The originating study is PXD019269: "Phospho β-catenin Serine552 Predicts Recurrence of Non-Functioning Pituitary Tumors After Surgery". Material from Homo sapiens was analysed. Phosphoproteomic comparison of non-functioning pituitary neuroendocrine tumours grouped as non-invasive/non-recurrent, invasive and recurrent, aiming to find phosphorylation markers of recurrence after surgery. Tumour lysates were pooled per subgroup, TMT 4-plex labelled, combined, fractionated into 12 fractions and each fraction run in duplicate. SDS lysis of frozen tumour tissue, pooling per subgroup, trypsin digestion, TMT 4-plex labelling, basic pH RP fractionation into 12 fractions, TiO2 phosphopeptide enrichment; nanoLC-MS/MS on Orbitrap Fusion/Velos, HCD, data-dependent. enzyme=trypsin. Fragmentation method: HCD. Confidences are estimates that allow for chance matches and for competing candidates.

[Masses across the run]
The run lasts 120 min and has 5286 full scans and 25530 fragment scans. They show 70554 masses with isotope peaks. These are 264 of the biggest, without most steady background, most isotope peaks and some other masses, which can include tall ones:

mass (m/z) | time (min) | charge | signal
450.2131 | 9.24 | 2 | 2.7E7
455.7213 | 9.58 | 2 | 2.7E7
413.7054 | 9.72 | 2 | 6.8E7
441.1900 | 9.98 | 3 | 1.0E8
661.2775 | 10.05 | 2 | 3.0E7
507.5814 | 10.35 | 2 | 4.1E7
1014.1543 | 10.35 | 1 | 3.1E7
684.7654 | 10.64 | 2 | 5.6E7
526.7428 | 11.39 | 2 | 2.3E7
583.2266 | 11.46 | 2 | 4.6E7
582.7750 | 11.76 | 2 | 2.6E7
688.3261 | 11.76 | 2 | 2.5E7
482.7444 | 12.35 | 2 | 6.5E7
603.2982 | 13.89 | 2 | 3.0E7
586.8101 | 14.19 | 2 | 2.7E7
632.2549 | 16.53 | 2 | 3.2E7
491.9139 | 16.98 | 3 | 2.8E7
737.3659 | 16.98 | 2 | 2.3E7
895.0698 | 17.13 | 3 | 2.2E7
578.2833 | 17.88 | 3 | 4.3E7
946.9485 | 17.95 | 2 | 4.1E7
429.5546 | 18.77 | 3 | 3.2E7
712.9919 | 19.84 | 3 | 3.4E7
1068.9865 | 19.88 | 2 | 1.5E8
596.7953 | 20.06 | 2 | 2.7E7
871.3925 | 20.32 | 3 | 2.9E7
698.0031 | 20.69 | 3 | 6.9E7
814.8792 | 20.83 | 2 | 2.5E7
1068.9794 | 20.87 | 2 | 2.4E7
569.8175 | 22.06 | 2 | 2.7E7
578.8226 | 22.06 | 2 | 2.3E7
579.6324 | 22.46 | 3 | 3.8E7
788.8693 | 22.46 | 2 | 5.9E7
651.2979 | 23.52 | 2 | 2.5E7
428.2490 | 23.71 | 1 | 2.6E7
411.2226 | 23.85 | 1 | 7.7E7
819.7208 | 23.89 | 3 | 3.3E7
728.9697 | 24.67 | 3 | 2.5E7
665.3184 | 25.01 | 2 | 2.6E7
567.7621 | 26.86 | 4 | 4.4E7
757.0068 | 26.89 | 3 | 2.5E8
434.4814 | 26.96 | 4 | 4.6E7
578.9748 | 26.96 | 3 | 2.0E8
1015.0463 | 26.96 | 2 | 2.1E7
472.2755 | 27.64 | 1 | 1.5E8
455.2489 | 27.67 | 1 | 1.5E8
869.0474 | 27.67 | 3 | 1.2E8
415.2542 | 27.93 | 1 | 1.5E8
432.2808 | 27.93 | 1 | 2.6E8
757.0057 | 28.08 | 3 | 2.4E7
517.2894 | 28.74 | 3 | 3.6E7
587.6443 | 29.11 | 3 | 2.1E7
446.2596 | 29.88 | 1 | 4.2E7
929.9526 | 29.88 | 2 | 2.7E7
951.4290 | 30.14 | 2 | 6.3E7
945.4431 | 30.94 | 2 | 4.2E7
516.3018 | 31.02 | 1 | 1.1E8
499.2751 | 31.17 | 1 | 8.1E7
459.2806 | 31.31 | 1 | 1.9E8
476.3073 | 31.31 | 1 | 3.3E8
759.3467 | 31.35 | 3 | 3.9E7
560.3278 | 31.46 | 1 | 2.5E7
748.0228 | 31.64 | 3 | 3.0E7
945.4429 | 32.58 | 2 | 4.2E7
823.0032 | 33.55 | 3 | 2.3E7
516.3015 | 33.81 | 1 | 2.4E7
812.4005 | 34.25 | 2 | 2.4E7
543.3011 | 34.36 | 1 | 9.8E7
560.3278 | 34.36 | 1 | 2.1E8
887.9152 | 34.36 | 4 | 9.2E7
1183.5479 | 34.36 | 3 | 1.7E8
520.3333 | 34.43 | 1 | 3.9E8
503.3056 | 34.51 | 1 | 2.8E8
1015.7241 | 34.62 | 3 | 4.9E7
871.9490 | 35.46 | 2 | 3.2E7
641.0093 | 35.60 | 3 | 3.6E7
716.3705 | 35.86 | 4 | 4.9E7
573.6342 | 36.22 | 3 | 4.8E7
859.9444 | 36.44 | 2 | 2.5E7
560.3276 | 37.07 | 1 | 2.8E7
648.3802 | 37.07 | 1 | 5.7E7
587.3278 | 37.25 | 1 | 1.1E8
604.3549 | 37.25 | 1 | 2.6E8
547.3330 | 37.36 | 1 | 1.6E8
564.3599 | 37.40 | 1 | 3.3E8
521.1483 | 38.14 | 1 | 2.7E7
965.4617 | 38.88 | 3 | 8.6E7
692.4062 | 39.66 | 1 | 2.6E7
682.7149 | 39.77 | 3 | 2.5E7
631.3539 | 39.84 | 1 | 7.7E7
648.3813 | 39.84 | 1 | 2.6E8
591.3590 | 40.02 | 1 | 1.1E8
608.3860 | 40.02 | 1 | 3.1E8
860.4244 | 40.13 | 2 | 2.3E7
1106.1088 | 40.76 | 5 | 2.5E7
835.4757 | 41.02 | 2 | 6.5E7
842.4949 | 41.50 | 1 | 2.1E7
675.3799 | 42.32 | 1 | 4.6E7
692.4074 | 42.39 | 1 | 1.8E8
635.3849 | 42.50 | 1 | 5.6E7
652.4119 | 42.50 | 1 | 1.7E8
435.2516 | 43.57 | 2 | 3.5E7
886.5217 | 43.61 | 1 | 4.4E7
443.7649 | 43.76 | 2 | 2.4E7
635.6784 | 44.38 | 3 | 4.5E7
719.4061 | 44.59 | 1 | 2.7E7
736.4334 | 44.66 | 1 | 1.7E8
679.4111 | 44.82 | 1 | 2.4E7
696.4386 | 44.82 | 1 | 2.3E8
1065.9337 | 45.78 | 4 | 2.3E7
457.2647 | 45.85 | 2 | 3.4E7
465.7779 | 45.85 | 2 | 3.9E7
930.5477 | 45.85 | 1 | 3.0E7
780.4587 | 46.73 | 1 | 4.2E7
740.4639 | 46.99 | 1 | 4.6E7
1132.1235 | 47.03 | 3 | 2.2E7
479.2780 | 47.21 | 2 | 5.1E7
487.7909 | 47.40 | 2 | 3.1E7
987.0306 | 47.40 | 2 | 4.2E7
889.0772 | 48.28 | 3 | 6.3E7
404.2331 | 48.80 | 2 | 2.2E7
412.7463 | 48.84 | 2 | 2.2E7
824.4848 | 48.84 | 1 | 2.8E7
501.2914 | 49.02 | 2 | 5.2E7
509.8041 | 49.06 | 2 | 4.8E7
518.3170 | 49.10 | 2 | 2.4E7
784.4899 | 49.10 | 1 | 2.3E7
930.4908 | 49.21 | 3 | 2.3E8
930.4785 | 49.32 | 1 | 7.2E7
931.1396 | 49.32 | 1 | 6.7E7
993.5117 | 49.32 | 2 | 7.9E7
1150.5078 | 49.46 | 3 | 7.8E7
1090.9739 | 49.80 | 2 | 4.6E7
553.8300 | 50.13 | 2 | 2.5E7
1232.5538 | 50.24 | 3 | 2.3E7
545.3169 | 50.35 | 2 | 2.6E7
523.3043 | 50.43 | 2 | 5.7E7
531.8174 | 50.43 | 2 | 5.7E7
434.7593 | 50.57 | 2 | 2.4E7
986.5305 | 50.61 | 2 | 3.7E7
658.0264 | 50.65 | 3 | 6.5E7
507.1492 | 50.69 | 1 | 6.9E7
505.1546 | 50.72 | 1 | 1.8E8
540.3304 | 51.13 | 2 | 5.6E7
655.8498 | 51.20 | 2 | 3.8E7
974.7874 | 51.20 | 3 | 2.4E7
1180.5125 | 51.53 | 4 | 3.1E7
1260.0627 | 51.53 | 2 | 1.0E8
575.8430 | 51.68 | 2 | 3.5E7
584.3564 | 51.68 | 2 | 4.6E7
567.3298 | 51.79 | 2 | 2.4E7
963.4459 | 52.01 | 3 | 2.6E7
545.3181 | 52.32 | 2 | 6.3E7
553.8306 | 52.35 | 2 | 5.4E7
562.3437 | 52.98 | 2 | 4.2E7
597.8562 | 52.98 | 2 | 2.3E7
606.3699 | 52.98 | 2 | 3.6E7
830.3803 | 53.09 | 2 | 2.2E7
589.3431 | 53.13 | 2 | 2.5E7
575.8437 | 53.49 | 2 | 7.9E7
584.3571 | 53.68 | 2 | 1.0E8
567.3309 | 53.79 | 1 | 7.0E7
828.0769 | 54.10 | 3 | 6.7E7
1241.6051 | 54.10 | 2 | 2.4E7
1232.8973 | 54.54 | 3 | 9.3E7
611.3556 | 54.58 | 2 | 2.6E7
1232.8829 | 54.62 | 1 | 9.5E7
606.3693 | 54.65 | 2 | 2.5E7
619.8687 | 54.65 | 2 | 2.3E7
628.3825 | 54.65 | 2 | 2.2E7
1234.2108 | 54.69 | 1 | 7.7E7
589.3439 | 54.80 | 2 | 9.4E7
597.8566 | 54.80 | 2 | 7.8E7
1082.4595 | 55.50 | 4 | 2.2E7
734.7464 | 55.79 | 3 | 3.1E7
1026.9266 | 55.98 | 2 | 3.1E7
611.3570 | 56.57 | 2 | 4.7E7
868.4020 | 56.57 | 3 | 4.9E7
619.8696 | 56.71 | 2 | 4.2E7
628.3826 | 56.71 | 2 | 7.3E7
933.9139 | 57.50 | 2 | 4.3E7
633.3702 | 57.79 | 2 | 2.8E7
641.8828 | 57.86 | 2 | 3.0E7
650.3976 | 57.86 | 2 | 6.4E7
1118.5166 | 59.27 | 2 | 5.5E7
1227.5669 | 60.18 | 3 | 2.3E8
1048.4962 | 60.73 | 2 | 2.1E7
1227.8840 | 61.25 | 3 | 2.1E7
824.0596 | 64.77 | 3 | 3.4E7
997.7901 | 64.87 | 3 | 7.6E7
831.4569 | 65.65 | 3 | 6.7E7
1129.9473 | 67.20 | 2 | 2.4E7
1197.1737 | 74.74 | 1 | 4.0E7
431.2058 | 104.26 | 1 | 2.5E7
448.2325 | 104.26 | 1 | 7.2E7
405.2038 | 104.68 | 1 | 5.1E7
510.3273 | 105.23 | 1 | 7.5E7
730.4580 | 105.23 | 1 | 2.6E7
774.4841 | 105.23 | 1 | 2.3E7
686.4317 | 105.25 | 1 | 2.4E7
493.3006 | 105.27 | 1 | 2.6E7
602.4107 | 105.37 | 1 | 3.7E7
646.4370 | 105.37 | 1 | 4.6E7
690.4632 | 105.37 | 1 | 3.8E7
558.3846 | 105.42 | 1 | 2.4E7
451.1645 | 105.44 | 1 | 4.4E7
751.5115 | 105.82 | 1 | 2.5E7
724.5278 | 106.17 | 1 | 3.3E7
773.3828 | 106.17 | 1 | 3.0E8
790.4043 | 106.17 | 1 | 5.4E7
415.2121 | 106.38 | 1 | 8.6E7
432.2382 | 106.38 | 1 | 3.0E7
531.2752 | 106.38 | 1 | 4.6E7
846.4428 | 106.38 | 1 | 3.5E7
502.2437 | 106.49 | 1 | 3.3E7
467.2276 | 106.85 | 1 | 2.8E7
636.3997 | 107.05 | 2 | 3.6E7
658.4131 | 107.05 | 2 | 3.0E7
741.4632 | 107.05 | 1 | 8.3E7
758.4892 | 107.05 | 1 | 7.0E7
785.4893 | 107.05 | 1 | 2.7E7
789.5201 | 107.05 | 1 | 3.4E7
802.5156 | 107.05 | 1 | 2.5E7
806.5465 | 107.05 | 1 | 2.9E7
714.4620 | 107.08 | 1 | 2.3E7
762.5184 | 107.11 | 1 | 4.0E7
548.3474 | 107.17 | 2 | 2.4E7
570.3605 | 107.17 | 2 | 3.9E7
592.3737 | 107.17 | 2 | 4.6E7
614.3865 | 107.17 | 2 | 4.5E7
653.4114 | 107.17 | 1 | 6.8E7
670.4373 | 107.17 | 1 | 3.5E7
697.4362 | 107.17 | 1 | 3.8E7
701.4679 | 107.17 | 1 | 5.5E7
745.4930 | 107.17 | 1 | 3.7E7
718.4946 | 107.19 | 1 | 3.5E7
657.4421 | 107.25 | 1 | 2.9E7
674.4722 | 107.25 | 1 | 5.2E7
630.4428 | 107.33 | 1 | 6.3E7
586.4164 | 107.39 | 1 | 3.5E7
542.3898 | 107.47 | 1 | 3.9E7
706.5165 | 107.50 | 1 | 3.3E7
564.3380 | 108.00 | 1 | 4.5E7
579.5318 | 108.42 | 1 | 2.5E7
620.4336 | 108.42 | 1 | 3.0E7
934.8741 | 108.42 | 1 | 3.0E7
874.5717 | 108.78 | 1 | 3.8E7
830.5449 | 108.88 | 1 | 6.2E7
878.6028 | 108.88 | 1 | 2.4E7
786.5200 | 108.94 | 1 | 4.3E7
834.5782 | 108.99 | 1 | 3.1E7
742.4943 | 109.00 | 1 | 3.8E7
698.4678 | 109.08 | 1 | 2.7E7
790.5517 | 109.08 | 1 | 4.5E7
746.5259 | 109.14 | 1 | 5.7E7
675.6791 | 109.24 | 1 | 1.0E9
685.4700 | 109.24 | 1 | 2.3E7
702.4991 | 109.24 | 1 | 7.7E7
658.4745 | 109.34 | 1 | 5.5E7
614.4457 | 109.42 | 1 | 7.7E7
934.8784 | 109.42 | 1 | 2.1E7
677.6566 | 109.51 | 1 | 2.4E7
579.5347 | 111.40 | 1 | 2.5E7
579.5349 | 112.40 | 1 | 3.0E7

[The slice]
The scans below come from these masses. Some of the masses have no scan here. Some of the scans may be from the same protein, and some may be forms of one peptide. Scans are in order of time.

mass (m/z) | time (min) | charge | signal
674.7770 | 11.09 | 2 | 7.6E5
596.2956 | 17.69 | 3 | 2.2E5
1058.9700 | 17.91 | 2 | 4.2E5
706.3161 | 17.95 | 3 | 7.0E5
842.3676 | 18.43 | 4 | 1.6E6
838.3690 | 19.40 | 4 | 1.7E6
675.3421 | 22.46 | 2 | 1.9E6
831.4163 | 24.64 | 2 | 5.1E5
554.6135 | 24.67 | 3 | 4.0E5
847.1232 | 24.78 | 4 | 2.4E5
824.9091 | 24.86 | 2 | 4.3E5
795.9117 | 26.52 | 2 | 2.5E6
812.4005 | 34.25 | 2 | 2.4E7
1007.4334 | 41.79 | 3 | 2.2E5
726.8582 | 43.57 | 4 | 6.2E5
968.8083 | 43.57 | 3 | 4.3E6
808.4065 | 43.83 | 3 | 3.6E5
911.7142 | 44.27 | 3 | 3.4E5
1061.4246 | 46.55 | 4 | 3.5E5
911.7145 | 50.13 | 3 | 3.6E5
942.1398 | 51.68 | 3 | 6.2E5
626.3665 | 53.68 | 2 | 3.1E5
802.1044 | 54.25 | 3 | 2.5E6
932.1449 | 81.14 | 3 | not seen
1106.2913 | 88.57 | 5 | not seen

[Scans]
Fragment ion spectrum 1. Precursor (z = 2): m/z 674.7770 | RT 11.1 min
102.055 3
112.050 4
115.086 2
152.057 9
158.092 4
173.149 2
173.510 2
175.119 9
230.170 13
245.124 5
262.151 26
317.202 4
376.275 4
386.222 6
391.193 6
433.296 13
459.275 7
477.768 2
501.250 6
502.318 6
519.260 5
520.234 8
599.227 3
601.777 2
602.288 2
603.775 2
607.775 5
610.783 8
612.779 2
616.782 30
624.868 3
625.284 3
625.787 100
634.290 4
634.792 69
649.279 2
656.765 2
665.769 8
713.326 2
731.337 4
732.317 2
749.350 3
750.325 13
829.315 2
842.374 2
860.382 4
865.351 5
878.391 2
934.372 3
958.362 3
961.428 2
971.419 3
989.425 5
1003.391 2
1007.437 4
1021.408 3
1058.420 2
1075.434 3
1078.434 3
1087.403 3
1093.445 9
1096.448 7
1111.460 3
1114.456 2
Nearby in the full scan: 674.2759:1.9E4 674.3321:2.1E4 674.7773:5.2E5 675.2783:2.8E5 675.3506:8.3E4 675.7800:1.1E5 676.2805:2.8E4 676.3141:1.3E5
What each peak is: 102.055 [imm(E)], 158.092 [y_1-17], 175.119 [y_1], 230.170 [cleaved tag], 245.124 [y_2-17], 262.151 [y_2], 317.202 [b_1], 386.222 [b_2-98], 391.193 [y_3], 501.250 [b_3-98], 520.234 [y_4], 599.227 [b_3], 625.787 [precursor-98^2], 649.279 [y_5], 665.769 [precursor-18^2], 731.337 [b_5-98], 732.317 [y_6-18], 750.325 [y_6], 829.315 [b_5], 860.382 [b_6-98], 865.351 [y_7], 934.372 [y_8-98], 958.362 [b_6], 989.425 [b_7-98], 1087.403 [b_7]
Interpretation: [TMT6plex]-SS[Phospho]DTEEESR (0.98)
Protein: Serine/Arginine-related protein 53 (RSRC1, Q96IZ7)

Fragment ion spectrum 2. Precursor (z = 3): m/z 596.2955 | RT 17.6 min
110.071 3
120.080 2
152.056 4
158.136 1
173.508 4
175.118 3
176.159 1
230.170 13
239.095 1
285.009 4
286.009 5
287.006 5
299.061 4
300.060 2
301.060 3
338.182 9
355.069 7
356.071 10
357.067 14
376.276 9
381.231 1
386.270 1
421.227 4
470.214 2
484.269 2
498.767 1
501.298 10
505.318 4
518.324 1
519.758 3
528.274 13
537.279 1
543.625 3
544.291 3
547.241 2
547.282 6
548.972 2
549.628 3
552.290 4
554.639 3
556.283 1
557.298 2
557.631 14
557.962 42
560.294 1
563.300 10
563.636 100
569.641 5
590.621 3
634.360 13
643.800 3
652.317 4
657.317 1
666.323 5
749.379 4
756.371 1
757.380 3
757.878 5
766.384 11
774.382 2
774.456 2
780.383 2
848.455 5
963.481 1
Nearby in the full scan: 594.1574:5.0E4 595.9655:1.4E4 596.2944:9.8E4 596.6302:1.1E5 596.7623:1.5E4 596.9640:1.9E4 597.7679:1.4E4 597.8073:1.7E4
What each peak is: 230.170 [cleaved tag], 376.276 [y_1], 386.270 [b_1], 421.227 [b_5-98^2], 470.214 [b_5^2], 484.269 [b_2-17], 501.298 [b_2], 505.318 [y_2], 528.274 [b_7-98^2], 560.294 [y_7^2], 563.636 [precursor-98^3], 590.621 [precursor-17^3], 634.360 [y_3], 643.800 [y_8^2], 652.317 [y_9-98^2], 657.317 [b_9-98^2], 749.379 [y_4], 848.455 [y_5], 963.481 [y_6]
Interpretation: [TMT6plex]-RDS[Phospho]RDVDEEK[TMT6plex] (0.99)
Protein: Ankyrin-1 (ANK1, P16157)

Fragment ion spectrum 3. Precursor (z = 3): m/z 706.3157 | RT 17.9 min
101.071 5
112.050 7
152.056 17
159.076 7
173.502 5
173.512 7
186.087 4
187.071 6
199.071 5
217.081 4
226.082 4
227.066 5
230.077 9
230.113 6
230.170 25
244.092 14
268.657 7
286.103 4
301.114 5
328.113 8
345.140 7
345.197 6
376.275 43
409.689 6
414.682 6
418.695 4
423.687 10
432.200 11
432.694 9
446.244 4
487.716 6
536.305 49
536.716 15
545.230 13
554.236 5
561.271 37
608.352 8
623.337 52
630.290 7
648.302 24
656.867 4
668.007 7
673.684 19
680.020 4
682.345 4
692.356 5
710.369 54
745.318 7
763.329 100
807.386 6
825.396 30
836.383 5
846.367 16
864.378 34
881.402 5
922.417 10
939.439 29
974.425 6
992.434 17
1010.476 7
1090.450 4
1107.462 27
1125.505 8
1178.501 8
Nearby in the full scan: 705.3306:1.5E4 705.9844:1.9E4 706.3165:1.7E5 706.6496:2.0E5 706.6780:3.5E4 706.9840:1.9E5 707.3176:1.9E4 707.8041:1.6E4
What each peak is: 101.071 [imm(Q)], 159.076 [DA-28 internal], 186.087 [AN internal], 187.071 [DA internal], 199.071 [TD-18 internal], 217.081 [TD internal], 230.077 [ND internal], 230.113 [TQ internal], 230.170 [cleaved tag], 244.092 [QD internal], 268.657 [y_2^2], 301.114 [DAN internal], 345.140 [DTQ internal], 345.197 [b_1], 376.275 [y_1], 446.244 [b_2], 536.305 [y_2], 561.271 [b_3], 623.337 [y_3], 630.290 [b_4-18], 648.302 [b_4], 692.356 [y_4-18], 710.369 [y_4], 745.318 [b_5-18], 763.329 [b_5], 807.386 [y_5-18], 825.396 [y_5], 836.383 [a_6], 846.367 [b_6-18], 864.378 [b_6], 922.417 [y_6-17], 939.439 [y_6], 974.425 [b_7-18], 992.434 [b_7], 1010.476 [y_7], 1107.462 [b_8], 1125.505 [y_8], 1178.501 [b_9]
Interpretation: [TMT6plex]-DTDSDTQDANDSSC[Carbamidomethyl]K[TMT6plex] (0.99)
Protein: Disks large-associated protein 4 (DLGAP4, Q9Y2H0)

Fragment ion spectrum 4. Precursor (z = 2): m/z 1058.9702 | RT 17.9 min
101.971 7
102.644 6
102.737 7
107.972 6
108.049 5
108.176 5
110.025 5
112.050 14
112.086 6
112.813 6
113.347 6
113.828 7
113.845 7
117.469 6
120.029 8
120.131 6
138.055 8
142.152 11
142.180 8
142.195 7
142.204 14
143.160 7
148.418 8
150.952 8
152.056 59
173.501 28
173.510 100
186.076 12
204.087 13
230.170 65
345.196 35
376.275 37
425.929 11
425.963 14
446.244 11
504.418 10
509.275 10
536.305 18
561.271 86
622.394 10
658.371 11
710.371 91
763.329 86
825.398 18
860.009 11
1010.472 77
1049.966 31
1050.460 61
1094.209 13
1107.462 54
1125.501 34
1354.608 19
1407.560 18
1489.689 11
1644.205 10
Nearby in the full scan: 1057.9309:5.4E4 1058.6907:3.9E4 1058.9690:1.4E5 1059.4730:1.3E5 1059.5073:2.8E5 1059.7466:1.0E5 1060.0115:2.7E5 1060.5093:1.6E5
Same neutral mass as scan 3, in a different charge state and at about the same time. The peaks in common include scan 3's b_5, b_8, y_1, y_2, y_4, y_5, y_7 and y_8.
What each peak is: 230.170 [cleaved tag], 345.196 [b_1], 376.275 [y_1], 446.244 [b_2], 536.305 [y_2], 561.271 [b_3], 710.371 [y_4], 763.329 [b_5], 825.398 [y_5], 1010.472 [y_7], 1049.966 [precursor-18^2], 1050.460 [precursor-17^2], 1107.462 [b_8], 1125.501 [y_8], 1354.608 [y_10], 1407.560 [b_11]
Interpretation: [TMT6plex]-DTDSDTQDANDSSC[Carbamidomethyl]K[TMT6plex] (0.99)
Protein: Disks large-associated protein 4 (DLGAP4, Q9Y2H0)

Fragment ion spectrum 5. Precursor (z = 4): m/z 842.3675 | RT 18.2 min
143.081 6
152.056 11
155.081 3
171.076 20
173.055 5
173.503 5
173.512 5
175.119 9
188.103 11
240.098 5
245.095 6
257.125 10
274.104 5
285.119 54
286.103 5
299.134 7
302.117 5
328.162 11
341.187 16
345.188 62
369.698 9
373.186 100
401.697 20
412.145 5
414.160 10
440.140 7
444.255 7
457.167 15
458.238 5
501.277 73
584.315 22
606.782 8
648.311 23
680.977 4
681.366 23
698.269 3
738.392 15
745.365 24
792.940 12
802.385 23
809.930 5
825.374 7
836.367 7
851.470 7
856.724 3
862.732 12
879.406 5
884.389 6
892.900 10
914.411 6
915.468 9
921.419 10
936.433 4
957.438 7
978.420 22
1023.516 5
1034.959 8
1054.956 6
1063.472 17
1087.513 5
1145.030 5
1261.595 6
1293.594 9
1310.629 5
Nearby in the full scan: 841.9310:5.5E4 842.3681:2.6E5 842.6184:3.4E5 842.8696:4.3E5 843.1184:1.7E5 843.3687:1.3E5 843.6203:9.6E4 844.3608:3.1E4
What each peak is: nothing assigned
Interpretation: no peptide assigned

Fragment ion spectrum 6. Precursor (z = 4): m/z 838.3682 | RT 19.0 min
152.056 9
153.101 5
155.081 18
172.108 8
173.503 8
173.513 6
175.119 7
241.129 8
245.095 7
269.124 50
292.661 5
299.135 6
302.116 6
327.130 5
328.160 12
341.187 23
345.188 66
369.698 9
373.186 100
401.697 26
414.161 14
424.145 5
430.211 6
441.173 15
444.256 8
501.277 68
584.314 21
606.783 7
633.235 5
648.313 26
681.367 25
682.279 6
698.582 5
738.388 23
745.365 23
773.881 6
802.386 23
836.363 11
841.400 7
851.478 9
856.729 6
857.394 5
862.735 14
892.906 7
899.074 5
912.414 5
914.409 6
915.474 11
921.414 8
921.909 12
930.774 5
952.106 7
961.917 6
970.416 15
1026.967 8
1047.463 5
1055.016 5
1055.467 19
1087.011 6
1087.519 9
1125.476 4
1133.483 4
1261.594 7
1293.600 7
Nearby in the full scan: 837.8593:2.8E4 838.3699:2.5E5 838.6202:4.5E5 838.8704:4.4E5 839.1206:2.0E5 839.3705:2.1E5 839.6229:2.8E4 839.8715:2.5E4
What each peak is: 175.119 [y_1], 745.365 [b_4]
Interpretation: [TMT6plex]-QEEEALLSEMDVT[Phospho]GQ[Deamidated]AFEDMQEQNIR (0.05); else [TMT6plex]-QEEEALLSEMDVT[Phospho]GQAFEDMQEQ[Deamidated]NIR (0.05); else [TMT6plex]-QEEEALLSEMDVT[Phospho]GQAFEDMQ[Deamidated]EQNIR (0.05); else [TMT6plex]-DQPEDGADGRLPSSARAGAGS[Phospho]GSSPGGQSPASD (0.05); else something else (0.80)
Protein: E3 ubiquitin-protein ligase BRE1A (RNF20, Q5VTR2), if the peptide is right

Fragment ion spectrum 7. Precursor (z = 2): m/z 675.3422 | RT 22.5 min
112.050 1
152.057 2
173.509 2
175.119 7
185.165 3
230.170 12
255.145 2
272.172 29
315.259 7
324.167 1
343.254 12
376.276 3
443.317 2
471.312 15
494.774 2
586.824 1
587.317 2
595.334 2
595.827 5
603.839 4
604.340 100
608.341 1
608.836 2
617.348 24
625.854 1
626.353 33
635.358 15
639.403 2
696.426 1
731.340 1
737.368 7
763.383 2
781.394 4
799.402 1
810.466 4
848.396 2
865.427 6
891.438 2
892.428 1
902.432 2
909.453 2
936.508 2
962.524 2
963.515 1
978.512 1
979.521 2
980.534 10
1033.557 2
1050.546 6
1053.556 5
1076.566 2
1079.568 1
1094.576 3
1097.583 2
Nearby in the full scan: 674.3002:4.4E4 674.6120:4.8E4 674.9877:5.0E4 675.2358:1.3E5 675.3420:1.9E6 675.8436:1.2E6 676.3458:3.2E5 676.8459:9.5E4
What each peak is: 175.119 [y_1], 230.170 [cleaved tag], 255.145 [y_2-17], 272.172 [y_2], 315.259 [a_1], 343.254 [b_1], 443.317 [a_2], 471.312 [b_2], 626.353 [precursor-98^2], 639.403 [b_4], 696.426 [b_5], 781.394 [y_8-98], 810.466 [b_6], 909.453 [y_9-98], 980.534 [b_8-98]
Interpretation: [TMT6plex]-IQPAGNTS[Phospho]PR (0.95)
Protein: Casein kinase I isoform epsilon (CSNK1E, P49674)

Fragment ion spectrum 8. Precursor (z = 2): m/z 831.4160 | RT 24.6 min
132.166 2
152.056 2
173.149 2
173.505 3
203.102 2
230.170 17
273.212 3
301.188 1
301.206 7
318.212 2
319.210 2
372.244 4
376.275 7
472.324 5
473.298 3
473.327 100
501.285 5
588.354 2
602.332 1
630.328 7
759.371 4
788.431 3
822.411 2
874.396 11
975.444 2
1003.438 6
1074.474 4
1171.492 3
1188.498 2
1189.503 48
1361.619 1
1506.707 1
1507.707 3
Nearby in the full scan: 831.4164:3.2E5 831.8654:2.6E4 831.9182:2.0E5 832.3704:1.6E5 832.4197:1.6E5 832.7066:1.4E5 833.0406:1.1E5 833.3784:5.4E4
What each peak is: 230.170 [cleaved tag], 273.212 [a_1], 301.206 [b_1], 372.244 [b_2], 376.275 [y_1], 473.327 [y_2], 501.285 [b_3], 588.354 [y_3], 602.332 [a_4], 630.328 [b_4], 759.371 [b_5], 788.431 [y_5], 822.411 [precursor-18^2], 874.396 [b_6], 975.444 [a_7], 1003.438 [b_7], 1074.474 [b_8], 1171.492 [b_9-18], 1189.503 [b_9], 1361.619 [y_10]
Interpretation: [TMT6plex]-AAEEEDEADPK[TMT6plex] (0.99)
Protein: Parathymosin (PTMS, P20962)

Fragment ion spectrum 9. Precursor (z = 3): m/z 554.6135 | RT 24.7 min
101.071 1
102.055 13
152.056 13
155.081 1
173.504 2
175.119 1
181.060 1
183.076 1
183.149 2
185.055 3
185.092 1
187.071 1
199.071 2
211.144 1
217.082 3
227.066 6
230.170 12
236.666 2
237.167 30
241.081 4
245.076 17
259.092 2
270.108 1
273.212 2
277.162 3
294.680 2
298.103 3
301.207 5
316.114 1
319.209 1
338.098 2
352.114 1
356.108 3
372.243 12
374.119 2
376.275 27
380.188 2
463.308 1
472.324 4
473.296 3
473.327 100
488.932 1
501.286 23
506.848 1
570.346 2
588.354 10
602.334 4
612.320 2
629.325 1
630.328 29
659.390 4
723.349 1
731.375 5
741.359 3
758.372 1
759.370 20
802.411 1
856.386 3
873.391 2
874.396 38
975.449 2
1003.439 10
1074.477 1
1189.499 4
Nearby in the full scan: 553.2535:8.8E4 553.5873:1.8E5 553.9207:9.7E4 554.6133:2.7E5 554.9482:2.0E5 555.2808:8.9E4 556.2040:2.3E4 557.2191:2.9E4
Same neutral mass as scan 8, at another charge and at about the same time. The peaks in common include that scan's b_5, b_6, b_7, b_8, b_9, y_1, y_2 and y_3.
What each peak is: 102.055 [imm(E)], 187.071 [AD internal], 217.082 [ED-28 internal], 227.066 [ED-18 internal], 230.170 [cleaved tag], 237.167 [y_2^2], 241.081 [EE-18 internal], 245.076 [ED internal], 259.092 [EE internal], 273.212 [a_1], 294.680 [y_3^2], 298.103 [DEA-18 internal], 301.207 [b_1], 316.114 [DEA internal], 356.108 [EED-18 internal], 372.243 [b_2], 374.119 [EED internal], 376.275 [y_1], 473.327 [y_2], 501.286 [b_3], 570.346 [y_3-18], 588.354 [y_3], 602.334 [a_4], 612.320 [b_4-18], 630.328 [b_4], 659.390 [y_4], 731.375 [a_5], 741.359 [b_5-18], 759.370 [b_5], 856.386 [b_6-18], 874.396 [b_6], 975.449 [a_7], 1003.439 [b_7], 1074.477 [b_8], 1189.499 [b_9]
Interpretation: [TMT6plex]-AAEEEDEADPK[TMT6plex] (0.99)
Protein: Parathymosin (PTMS, P20962)

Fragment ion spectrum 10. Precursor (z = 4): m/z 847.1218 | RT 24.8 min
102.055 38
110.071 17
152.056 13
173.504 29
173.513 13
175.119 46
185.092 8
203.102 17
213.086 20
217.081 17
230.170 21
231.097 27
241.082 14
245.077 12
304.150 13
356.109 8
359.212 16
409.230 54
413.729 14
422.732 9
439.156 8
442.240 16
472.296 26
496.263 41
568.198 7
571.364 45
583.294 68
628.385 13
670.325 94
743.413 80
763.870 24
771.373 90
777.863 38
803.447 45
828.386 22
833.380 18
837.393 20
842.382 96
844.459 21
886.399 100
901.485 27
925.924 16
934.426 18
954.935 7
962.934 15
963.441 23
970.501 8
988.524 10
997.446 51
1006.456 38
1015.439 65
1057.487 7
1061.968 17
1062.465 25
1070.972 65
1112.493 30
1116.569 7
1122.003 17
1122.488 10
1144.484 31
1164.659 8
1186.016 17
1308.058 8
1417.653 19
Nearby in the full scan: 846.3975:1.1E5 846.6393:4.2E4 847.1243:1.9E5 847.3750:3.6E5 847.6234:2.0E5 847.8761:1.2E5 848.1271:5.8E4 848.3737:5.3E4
What each peak is: 102.055 [imm(E)], 110.071 [imm(H)], 175.119 [y_1], 185.092 [PS internal], 203.102 [ET-28 internal], 213.086 [ET-18 internal], 217.081 [DT internal], 230.170 [cleaved tag], 231.097 [ET internal], 245.077 [ED internal], 359.212 [b_1], 409.230 [y_3], 439.156 [EGDH internal], 472.296 [b_2], 496.263 [y_4], 571.364 [b_3], 583.294 [y_5], 628.385 [b_4], 670.325 [y_6], 743.413 [b_5], 771.373 [y_7], 777.863 [b_13^2], 833.380 [b_14-18^2], 842.382 [b_14^2], 844.459 [b_6], 886.399 [y_8], 901.485 [b_7], 934.426 [b_16^2], 962.934 [b_17^2], 963.441 [b_17^2+i], 970.501 [b_8-18], 1006.456 [b_18^2], 1015.439 [y_9], 1061.968 [b_19-18^2], 1062.465 [b_19-17^2], 1070.972 [b_19^2], 1112.493 [b_20-18^2], 1116.569 [b_9], 1144.484 [y_10], 1186.016 [b_21^2], 1308.058 [b_23^2], 1417.653 [b_12]
Interpretation: [TMT6plex]-ELVGDTGSQEGDHEPSGSETEEDTSSSPHR (0.99)
Protein: Small integral membrane protein 13 (SMIM13, P0DJ93)

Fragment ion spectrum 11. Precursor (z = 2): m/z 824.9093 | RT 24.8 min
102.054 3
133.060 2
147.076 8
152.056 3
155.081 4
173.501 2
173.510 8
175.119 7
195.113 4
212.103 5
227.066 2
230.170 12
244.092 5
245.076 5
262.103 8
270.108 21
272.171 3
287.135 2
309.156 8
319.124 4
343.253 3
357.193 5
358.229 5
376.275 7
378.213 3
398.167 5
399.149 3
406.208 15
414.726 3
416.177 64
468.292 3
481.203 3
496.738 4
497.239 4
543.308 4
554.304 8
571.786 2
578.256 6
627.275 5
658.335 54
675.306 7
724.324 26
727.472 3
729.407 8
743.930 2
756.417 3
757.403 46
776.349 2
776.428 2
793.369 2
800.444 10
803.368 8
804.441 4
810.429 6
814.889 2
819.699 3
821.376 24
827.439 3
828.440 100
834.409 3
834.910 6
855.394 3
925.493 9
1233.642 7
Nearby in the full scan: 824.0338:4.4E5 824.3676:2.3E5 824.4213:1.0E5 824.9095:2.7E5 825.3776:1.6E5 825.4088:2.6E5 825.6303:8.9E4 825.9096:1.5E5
What each peak is: 147.076 [y_1], 155.081 [PG internal], 195.113 [PP internal], 212.103 [PN internal], 230.170 [cleaved tag], 244.092 [y_2-18], 245.076 [y_2-17], 262.103 [y_2], 270.108 [PGD internal], 309.156 [PPN internal], 319.124 [y_3], 358.229 [b_1], 398.167 [y_4-18], 399.149 [y_4-17], 406.208 [PPPN internal], 416.177 [y_4], 481.203 [PNPGD internal], 543.308 [b_3], 578.256 [PPNPGD internal], 627.275 [y_6], 658.335 [b_4], 724.324 [y_7], 729.407 [a_5], 757.403 [b_5], 800.444 [a_6], 803.368 [y_8-18], 810.429 [b_6-18], 821.376 [y_8], 828.440 [b_6], 925.493 [b_7], 1233.642 [b_10]
Interpretation: [TMT6plex]-QGQDVAPPPNPGDQ (0.99)
Protein: Microtubule-associated protein RP/EB family member 3 (MAPRE3, Q9UPY8)

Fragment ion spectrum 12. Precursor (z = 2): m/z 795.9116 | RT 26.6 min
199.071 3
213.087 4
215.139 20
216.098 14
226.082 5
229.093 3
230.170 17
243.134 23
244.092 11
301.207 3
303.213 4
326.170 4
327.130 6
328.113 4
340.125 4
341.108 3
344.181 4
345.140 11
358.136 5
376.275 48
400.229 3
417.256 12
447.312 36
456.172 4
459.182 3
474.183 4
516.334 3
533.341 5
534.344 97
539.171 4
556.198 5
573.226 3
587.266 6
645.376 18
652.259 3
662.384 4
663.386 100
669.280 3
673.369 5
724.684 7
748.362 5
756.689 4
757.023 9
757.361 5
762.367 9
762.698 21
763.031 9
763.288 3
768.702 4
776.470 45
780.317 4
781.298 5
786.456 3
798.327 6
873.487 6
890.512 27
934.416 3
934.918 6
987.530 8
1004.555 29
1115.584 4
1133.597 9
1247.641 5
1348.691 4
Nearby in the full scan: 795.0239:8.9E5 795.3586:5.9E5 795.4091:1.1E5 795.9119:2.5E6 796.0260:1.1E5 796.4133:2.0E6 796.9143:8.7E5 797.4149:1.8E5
What each peak is: 215.139 [a_2], 216.098 [TN internal], 226.082 [NE-18 internal], 229.093 [NN internal], 230.170 [cleaved tag], 243.134 [b_2], 244.092 [NE internal], 326.170 [b_3-18], 327.130 [ETN-18 internal], 340.125 [NEN-18 internal], 344.181 [b_3], 345.140 [ETN internal], 358.136 [NEN internal], 376.275 [y_1], 447.312 [y_2], 459.182 [TNEN internal], 474.183 [ETNE internal], 516.334 [y_3-18], 534.344 [y_3], 587.266 [b_5], 645.376 [y_4-18], 663.386 [y_4], 776.470 [y_5], 798.327 [b_7-17], 873.487 [y_6-17], 890.512 [y_6], 987.530 [y_7-17], 1004.555 [y_7], 1115.584 [y_8-18], 1133.597 [y_8], 1247.641 [y_9], 1348.691 [y_10]
Interpretation: IETNENNLESAK[TMT6plex] (0.99)
Protein: Cytoskeleton-associated protein 4 (CKAP4, Q07065)

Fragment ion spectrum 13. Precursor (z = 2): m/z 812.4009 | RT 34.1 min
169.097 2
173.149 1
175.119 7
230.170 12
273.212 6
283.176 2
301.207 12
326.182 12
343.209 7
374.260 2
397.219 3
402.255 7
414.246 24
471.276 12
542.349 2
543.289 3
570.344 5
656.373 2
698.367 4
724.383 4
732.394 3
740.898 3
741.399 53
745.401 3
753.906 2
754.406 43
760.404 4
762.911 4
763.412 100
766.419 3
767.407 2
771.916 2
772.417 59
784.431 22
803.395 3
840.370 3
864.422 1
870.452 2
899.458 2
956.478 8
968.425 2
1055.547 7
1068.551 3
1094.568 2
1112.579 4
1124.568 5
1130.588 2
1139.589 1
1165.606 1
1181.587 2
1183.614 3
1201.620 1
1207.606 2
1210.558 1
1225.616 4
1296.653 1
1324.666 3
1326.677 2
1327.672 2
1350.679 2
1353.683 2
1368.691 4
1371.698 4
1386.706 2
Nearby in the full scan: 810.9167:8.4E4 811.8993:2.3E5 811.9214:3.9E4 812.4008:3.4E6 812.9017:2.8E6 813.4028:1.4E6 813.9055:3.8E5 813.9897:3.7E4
What each peak is: 169.097 [AP internal], 175.119 [y_1], 230.170 [cleaved tag], 273.212 [a_1], 301.207 [b_1], 326.182 [y_3-17], 343.209 [y_3], 374.260 [a_2], 397.219 [y_4-17], 402.255 [b_2], 414.246 [y_4], 471.276 [b_3-98], 543.289 [y_5], 570.344 [b_4-98], 656.373 [y_6], 763.412 [precursor-98^2], 766.419 [y_7-18], 767.407 [y_7-17], 784.431 [y_7], 803.395 [precursor-18^2], 840.370 [b_6], 870.452 [b_7-98], 899.458 [y_8], 956.478 [y_9], 968.425 [b_7], 1055.547 [y_10], 1112.579 [b_9-98], 1124.568 [y_11-98], 1183.614 [b_10-98], 1210.558 [b_9], 1225.616 [y_12-98]
Interpretation: [TMT6plex]-ATS[Phospho]VGDQLEAPAR (0.99)
Protein: Phospholipid-transporting ATPase IB (ATP8A2, Q9NTI2)

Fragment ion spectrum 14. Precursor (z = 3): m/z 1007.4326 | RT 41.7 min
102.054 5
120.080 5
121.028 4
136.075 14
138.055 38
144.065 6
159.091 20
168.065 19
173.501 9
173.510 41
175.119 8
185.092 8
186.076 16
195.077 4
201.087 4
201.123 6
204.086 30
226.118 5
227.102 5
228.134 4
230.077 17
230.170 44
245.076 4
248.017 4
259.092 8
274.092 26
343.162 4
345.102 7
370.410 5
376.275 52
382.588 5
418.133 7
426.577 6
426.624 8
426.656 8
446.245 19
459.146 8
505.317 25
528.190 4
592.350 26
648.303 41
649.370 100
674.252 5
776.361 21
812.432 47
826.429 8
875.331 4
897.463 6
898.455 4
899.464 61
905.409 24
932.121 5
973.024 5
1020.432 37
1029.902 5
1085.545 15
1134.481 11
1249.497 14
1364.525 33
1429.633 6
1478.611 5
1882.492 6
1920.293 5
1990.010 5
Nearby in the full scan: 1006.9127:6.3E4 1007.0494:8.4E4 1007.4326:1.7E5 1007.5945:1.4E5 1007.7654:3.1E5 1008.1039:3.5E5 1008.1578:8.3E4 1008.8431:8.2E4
What each peak is: 102.054 [imm(E)], 136.075 [imm(Y)], 159.091 [imm(W)], 228.134 [IN internal], 230.077 [DN internal], 230.170 [cleaved tag], 245.076 [ED internal], 343.162 [DIN internal], 345.102 [DND internal], 376.275 [y_1], 446.245 [b_2], 459.146 [NDND internal], 505.317 [y_2], 592.350 [y_3], 648.303 [b_4], 649.370 [y_4], 776.361 [b_5], 812.432 [y_5], 899.464 [y_6], 905.409 [b_6], 1020.432 [b_7], 1085.545 [y_7], 1134.481 [b_8], 1249.497 [b_9], 1364.525 [b_10], 1429.633 [y_10]
Interpretation: [TMT6plex]-SESDQEDNDDINDNDWSYGSEK[TMT6plex] (0.99)
Protein: Ataxin-7-like protein 3 (ATXN7L3, Q14CW9)

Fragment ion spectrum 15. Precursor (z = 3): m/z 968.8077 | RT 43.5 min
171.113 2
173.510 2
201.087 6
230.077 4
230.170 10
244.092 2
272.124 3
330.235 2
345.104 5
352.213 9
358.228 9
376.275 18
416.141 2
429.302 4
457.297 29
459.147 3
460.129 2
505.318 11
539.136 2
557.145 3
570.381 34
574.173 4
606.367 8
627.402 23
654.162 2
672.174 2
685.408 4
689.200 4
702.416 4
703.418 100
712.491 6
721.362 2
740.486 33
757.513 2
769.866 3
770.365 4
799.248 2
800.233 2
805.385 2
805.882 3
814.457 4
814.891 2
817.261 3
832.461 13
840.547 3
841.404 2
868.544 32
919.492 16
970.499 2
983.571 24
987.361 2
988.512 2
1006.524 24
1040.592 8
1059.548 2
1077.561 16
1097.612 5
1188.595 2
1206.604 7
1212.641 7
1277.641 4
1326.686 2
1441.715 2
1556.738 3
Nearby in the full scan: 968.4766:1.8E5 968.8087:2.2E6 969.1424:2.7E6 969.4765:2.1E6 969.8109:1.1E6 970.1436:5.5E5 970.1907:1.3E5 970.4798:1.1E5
What each peak is: 171.113 [AV internal], 201.087 [AE internal], 230.077 [DN internal], 230.170 [cleaved tag], 244.092 [QD internal], 272.124 [AAE internal], 330.235 [a_2], 345.104 [DND internal], 352.213 [y_4^2], 358.228 [b_2], 376.275 [y_1], 416.141 [NDDA internal], 429.302 [a_3], 457.297 [b_3], 460.129 [DNDD internal], 505.318 [y_2], 570.381 [b_4], 606.367 [y_3], 627.402 [b_5], 685.408 [y_4-18], 703.418 [y_4], 712.491 [a_6], 740.486 [b_6], 814.457 [y_5-18], 832.461 [y_5], 840.547 [a_7], 868.544 [b_7], 919.492 [y_6], 983.571 [b_8], 988.512 [y_7-18], 1006.524 [y_7], 1040.592 [b_9], 1059.548 [y_8-18], 1077.561 [y_8], 1097.612 [b_10], 1188.595 [y_9-18], 1206.604 [y_9], 1212.641 [b_11], 1277.641 [y_10], 1326.686 [b_12], 1441.715 [b_13], 1556.738 [b_14]
Interpretation: [TMT6plex]-GAVLGLQDGGDNDDAAEASSEPTEK[TMT6plex] (0.99)
Protein: Protein phosphatase Slingshot homolog 3 (SSH3, Q8TE77)

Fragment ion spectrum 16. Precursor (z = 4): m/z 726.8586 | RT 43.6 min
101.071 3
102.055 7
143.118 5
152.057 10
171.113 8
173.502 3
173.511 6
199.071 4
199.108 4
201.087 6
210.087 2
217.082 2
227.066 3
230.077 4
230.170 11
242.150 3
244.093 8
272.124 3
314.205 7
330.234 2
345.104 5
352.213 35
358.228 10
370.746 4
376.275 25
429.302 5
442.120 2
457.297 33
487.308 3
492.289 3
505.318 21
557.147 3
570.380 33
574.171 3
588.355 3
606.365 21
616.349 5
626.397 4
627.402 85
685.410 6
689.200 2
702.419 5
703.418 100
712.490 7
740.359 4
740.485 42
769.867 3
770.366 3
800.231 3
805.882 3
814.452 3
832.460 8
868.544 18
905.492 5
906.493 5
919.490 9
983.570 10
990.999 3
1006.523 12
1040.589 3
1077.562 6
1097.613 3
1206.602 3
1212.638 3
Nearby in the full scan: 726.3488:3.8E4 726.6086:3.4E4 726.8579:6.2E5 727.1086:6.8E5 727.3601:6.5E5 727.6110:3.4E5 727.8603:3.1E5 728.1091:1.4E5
The same neutral mass as scan 15, in a different charge state and at about the same time. Shared peaks include scan 15's y_3, y_4, y_4^2, y_5, y_6, y_7, y_8 and y_9.
What each peak is: 101.071 [imm(Q)], 102.055 [imm(E)], 143.118 [AV-28 internal], 171.113 [AV internal], 199.071 [SE-18 internal], 199.108 [PT internal], 201.087 [AE internal], 217.082 [SE internal], 230.077 [DN internal], 230.170 [cleaved tag], 242.150 [LQ internal], 244.093 [QD internal], 272.124 [AAE internal], 330.234 [a_2], 345.104 [DND internal], 352.213 [y_4^2], 358.228 [b_2], 376.275 [y_1], 429.302 [a_3], 457.297 [b_3], 487.308 [y_2-18], 505.318 [y_2], 570.380 [b_4], 588.355 [y_3-18], 606.365 [y_3], 627.402 [b_5], 685.410 [y_4-18], 703.418 [y_4], 712.490 [a_6], 740.485 [b_6], 814.452 [y_5-18], 832.460 [y_5], 868.544 [b_7], 919.490 [y_6], 983.570 [b_8], 1006.523 [y_7], 1040.589 [b_9], 1077.562 [y_8], 1097.613 [b_10], 1206.602 [y_9], 1212.638 [b_11]
Interpretation: [TMT6plex]-GAVLGLQDGGDNDDAAEASSEPTEK[TMT6plex] (0.99)
Protein: Protein phosphatase Slingshot homolog 3 (SSH3, Q8TE77)

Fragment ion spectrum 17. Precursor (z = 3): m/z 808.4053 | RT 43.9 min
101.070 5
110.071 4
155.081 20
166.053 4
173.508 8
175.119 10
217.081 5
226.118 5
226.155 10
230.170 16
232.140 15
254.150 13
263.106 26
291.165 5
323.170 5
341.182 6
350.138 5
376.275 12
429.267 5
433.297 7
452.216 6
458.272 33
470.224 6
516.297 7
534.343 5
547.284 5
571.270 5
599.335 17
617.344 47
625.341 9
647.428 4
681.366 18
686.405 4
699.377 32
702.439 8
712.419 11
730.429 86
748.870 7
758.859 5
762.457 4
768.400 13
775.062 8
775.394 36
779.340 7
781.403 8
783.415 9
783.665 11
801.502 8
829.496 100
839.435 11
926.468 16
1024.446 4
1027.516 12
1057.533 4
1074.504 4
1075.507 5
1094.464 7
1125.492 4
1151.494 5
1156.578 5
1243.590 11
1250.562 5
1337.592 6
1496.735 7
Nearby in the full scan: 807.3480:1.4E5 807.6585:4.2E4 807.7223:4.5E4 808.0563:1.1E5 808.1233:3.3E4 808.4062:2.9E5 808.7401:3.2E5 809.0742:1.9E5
What each peak is: 155.081 [PG internal], 175.119 [y_1], 217.081 [SE internal], 230.170 [cleaved tag], 254.150 [VPG internal], 341.182 [PGVS internal], 429.267 [b_3], 458.272 [y_4], 470.224 [PGVSE internal], 516.297 [b_4], 571.270 [PGVSET internal], 599.335 [b_5-18], 617.344 [b_5], 681.366 [y_7-98], 712.419 [b_6-18], 730.429 [b_6], 748.870 [y_16-98^2], 768.400 [y_8-98], 779.340 [y_7], 801.502 [a_7], 829.496 [b_7], 839.435 [y_9-98], 926.468 [y_10-98], 1024.446 [y_10], 1027.516 [y_11-98], 1125.492 [y_11], 1243.590 [y_13-98], 1496.735 [y_16-98]
Interpretation: [TMT6plex]-GAASTLVPGVSETSASPGS[Phospho]PSVR (0.60); else [TMT6plex]-GAASTLVPGVSETSAS[Phospho]PGSPSVR (0.35)
Protein: Helicase SRCAP (SRCAP, Q6ZRS2)

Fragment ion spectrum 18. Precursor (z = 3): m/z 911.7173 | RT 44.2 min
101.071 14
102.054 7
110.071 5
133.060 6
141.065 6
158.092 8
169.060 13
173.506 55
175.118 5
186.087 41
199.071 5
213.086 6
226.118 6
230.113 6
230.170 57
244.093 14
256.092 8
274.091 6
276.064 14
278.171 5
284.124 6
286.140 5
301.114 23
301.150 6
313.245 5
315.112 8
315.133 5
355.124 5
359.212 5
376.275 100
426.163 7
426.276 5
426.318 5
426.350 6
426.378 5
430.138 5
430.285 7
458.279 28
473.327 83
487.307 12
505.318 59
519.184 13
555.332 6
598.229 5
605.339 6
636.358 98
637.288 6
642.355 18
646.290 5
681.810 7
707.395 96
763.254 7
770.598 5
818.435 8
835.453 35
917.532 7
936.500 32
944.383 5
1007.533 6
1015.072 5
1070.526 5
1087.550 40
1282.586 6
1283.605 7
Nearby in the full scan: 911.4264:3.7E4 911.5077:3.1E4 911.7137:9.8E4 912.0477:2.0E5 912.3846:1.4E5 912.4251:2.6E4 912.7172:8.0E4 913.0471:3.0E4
What each peak is: 101.071 [imm(Q)], 102.054 [imm(E)], 158.092 [a_2], 169.060 [b_2-17], 186.087 [b_2], 230.113 [TQ internal], 230.170 [cleaved tag], 244.093 [QD internal], 276.064 [DC[Carbamidomethyl] internal], 286.140 [DAV internal], 301.114 [b_3], 301.150 [ATQ internal], 376.275 [y_1], 487.307 [y_2-18], 505.318 [y_2], 519.184 [b_5], 636.358 [y_3], 707.395 [y_4], 763.254 [b_7], 818.435 [y_5-17], 835.453 [y_5], 936.500 [y_6], 1007.533 [y_7], 1282.586 [y_9]
Interpretation: NADMSEDM[Oxidation]QQDAVDC[Carbamidomethyl]ATQAMEK[TMT6plex] (0.95)
Protein: Dynein light chain 2, cytoplasmic (DYNLL2, Q96FJ2)

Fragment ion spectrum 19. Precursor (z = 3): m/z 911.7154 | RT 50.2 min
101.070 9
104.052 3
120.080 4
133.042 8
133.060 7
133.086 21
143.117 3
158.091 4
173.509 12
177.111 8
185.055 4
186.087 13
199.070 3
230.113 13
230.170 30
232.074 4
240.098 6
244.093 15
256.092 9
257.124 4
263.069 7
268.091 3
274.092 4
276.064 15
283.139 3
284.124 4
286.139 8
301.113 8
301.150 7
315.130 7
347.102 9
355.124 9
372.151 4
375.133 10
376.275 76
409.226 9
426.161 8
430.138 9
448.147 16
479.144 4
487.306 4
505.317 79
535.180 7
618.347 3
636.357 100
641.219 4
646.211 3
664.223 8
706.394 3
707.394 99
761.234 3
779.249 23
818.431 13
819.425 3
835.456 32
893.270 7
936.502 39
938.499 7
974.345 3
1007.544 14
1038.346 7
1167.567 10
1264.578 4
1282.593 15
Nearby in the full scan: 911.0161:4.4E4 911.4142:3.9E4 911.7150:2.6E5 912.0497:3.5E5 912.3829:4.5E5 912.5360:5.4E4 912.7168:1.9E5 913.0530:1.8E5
The same precursor as scan 18, but 6 min later. A modification may sit on another residue here, which would move the fragments between the two sites. Shared peaks include that scan's y_1, y_2, y_3, y_4, y_5, y_6, y_7 and y_9.
What each peak is: 101.070 [imm(Q)], 104.052 [imm(M)], 133.042 [imm(C(cam))], 158.091 [a_2], 186.087 [b_2], 230.113 [TQ internal], 230.170 [cleaved tag], 232.074 [C[Carbamidomethyl]A internal], 244.093 [QD internal], 257.124 [QQ internal], 263.069 [DM[Oxidation] internal], 276.064 [DC[Carbamidomethyl] internal], 283.139 [ATQ-18 internal], 286.139 [DAV internal], 301.113 [b_3], 301.150 [ATQ internal], 315.130 [QDA internal], 347.102 [DC[Carbamidomethyl]A internal], 372.151 [QQD internal], 375.133 [DMQ internal], 376.275 [y_1], 409.226 [y_5-18^2], 430.138 [b_4-18], 448.147 [b_4], 479.144 [DM[Oxidation]SE internal], 487.306 [y_2-18], 505.317 [y_2], 535.180 [b_5], 618.347 [y_3-18], 636.357 [y_3], 646.211 [b_6-18], 664.223 [b_6], 707.394 [y_4], 761.234 [b_7-18], 779.249 [b_7], 818.431 [y_5-17], 835.456 [y_5], 893.270 [b_8-17], 936.502 [y_6], 974.345 [b_9-64], 1007.544 [y_7], 1038.346 [b_9], 1167.567 [y_8], 1264.578 [y_9-18], 1282.593 [y_9]
Interpretation: NADM[Oxidation]SEDMQQDAVDC[Carbamidomethyl]ATQAMEK[TMT6plex] (0.99)
Protein: Dynein light chain 2, cytoplasmic (DYNLL2, Q96FJ2)

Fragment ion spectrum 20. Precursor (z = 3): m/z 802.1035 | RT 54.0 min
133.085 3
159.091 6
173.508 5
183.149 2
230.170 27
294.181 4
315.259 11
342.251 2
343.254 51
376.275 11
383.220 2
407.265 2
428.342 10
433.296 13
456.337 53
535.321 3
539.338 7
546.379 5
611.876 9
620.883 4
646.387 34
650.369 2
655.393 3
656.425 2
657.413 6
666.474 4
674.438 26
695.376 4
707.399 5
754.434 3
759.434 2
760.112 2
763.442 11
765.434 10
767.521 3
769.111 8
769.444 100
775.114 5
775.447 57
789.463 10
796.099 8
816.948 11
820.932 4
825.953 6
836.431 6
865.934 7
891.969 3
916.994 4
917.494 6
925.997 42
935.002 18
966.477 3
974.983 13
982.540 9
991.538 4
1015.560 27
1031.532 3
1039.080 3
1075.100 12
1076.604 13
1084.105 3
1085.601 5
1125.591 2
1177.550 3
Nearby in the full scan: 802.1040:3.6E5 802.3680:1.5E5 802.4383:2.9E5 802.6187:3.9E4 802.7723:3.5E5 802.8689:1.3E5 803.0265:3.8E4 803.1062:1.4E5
What each peak is: 230.170 [cleaved tag], 315.259 [a_1], 343.254 [b_1], 376.275 [y_1], 428.342 [a_2], 433.296 [y_2], 456.337 [b_2], 546.379 [y_3], 611.876 [b_10^2], 646.387 [b_11-98^2], 656.425 [y_4-18], 657.413 [y_4-17], 666.474 [b_4], 674.438 [y_4], 695.376 [b_11^2], 759.434 [b_13-98^2], 767.521 [b_5], 769.444 [precursor-98^3], 789.463 [y_5], 796.099 [precursor-18^3], 816.948 [b_14-98^2], 820.932 [y_14-98^2], 865.934 [b_14^2], 925.997 [y_16-98^2], 966.477 [y_16-17^2], 974.983 [y_16^2], 982.540 [y_17-98^2], 1015.560 [y_7], 1031.532 [y_17^2]
Interpretation: [TMT6plex]-LIPITGGNARS[Phospho]PEDQLGK[TMT6plex] (0.99)
Protein: Protein TASOR (TASOR, Q9UK61)

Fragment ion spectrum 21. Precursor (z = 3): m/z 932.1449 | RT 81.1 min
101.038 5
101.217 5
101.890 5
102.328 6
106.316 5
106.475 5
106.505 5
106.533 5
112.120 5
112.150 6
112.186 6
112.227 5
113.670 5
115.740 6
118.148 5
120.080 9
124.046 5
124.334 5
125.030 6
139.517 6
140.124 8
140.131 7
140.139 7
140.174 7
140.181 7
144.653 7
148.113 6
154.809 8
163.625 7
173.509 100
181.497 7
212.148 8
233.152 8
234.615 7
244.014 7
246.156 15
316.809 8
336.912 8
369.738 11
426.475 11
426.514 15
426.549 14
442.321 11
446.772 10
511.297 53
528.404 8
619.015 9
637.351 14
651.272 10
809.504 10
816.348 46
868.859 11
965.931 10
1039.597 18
What each peak is: 120.080 [imm(F)], 246.156 [y_2], 442.321 [b_2], 809.504 [b_6], 816.348 [y_7], 1039.597 [b_8]
Interpretation: [TMT6plex]-VLPAQATEYAFAFIQVPQDDDAR (0.60); else something else (0.40)
Protein: Staphylococcal nuclease domain-containing protein 1 (SND1, Q7KZF4), if the peptide is right

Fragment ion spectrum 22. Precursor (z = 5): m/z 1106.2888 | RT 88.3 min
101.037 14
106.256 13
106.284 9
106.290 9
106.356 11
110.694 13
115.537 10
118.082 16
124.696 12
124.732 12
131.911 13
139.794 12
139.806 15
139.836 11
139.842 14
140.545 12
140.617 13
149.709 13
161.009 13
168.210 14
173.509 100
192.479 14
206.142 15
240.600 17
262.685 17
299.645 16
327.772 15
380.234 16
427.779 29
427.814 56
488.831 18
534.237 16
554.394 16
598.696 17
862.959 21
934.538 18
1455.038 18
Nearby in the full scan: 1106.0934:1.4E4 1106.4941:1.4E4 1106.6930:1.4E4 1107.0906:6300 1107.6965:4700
What each peak is: nothing assigned
Interpretation: none found

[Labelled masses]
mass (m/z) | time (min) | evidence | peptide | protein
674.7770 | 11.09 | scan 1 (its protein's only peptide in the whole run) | [TMT6plex]-SS[Phospho]DTEEESR | RSRC1 (rests on one peptide)
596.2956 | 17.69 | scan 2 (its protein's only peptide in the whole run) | [TMT6plex]-RDS[Phospho]RDVDEEK[TMT6plex] | ANK1 (rests on one peptide)
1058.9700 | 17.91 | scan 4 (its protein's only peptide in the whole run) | [TMT6plex]-DTDSDTQDANDSSC[Carbamidomethyl]K[TMT6plex] | DLGAP4 (rests on one peptide)
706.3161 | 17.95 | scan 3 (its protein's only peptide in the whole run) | [TMT6plex]-DTDSDTQDANDSSC[Carbamidomethyl]K[TMT6plex] | DLGAP4 (rests on one peptide)
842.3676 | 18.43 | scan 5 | no label | -
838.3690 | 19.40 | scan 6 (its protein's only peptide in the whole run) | [TMT6plex]-QEEEALLSEMDVT[Phospho]GQ[Deamidated]AFEDMQEQNIR (only a guess) | RNF20, if the peptide is right (rests on one peptide)
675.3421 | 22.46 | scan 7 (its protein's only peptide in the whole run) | [TMT6plex]-IQPAGNTS[Phospho]PR | CSNK1E (rests on one peptide)
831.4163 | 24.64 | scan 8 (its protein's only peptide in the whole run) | [TMT6plex]-AAEEEDEADPK[TMT6plex] | PTMS (rests on one peptide)
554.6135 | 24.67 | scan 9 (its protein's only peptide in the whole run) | [TMT6plex]-AAEEEDEADPK[TMT6plex] | PTMS (rests on one peptide)
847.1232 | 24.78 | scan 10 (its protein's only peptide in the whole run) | [TMT6plex]-ELVGDTGSQEGDHEPSGSETEEDTSSSPHR | SMIM13 (rests on one peptide)
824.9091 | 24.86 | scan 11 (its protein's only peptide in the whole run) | [TMT6plex]-QGQDVAPPPNPGDQ | MAPRE3 (rests on one peptide)
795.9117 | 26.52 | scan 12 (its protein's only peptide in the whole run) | IETNENNLESAK[TMT6plex] | CKAP4 (rests on one peptide)
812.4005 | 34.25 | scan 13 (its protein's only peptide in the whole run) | [TMT6plex]-ATS[Phospho]VGDQLEAPAR | ATP8A2 (rests on one peptide)
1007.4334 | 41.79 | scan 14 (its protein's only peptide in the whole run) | [TMT6plex]-SESDQEDNDDINDNDWSYGSEK[TMT6plex] | ATXN7L3 (rests on one peptide)
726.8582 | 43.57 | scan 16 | [TMT6plex]-GAVLGLQDGGDNDDAAEASSEPTEK[TMT6plex] | SSH3
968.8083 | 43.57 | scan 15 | [TMT6plex]-GAVLGLQDGGDNDDAAEASSEPTEK[TMT6plex] | SSH3
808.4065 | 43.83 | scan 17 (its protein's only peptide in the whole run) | [TMT6plex]-GAASTLVPGVSETSASPGS[Phospho]PSVR (site uncertain) | SRCAP (rests on one peptide)
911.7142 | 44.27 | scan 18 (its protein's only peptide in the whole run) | NADMSEDM[Oxidation]QQDAVDC[Carbamidomethyl]ATQAMEK[TMT6plex] | DYNLL2 (rests on one peptide)
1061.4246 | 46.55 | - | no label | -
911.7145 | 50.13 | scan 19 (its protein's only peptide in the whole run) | NADM[Oxidation]SEDMQQDAVDC[Carbamidomethyl]ATQAMEK[TMT6plex] | DYNLL2 (rests on one peptide)
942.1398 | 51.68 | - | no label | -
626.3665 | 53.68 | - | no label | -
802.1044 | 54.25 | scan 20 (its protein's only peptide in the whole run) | [TMT6plex]-LIPITGGNARS[Phospho]PEDQLGK[TMT6plex] | TASOR (rests on one peptide)
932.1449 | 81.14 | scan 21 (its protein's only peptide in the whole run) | [TMT6plex]-VLPAQATEYAFAFIQVPQDDDAR (uncertain) | SND1, if the peptide is right (rests on one peptide)
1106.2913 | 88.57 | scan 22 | no label | -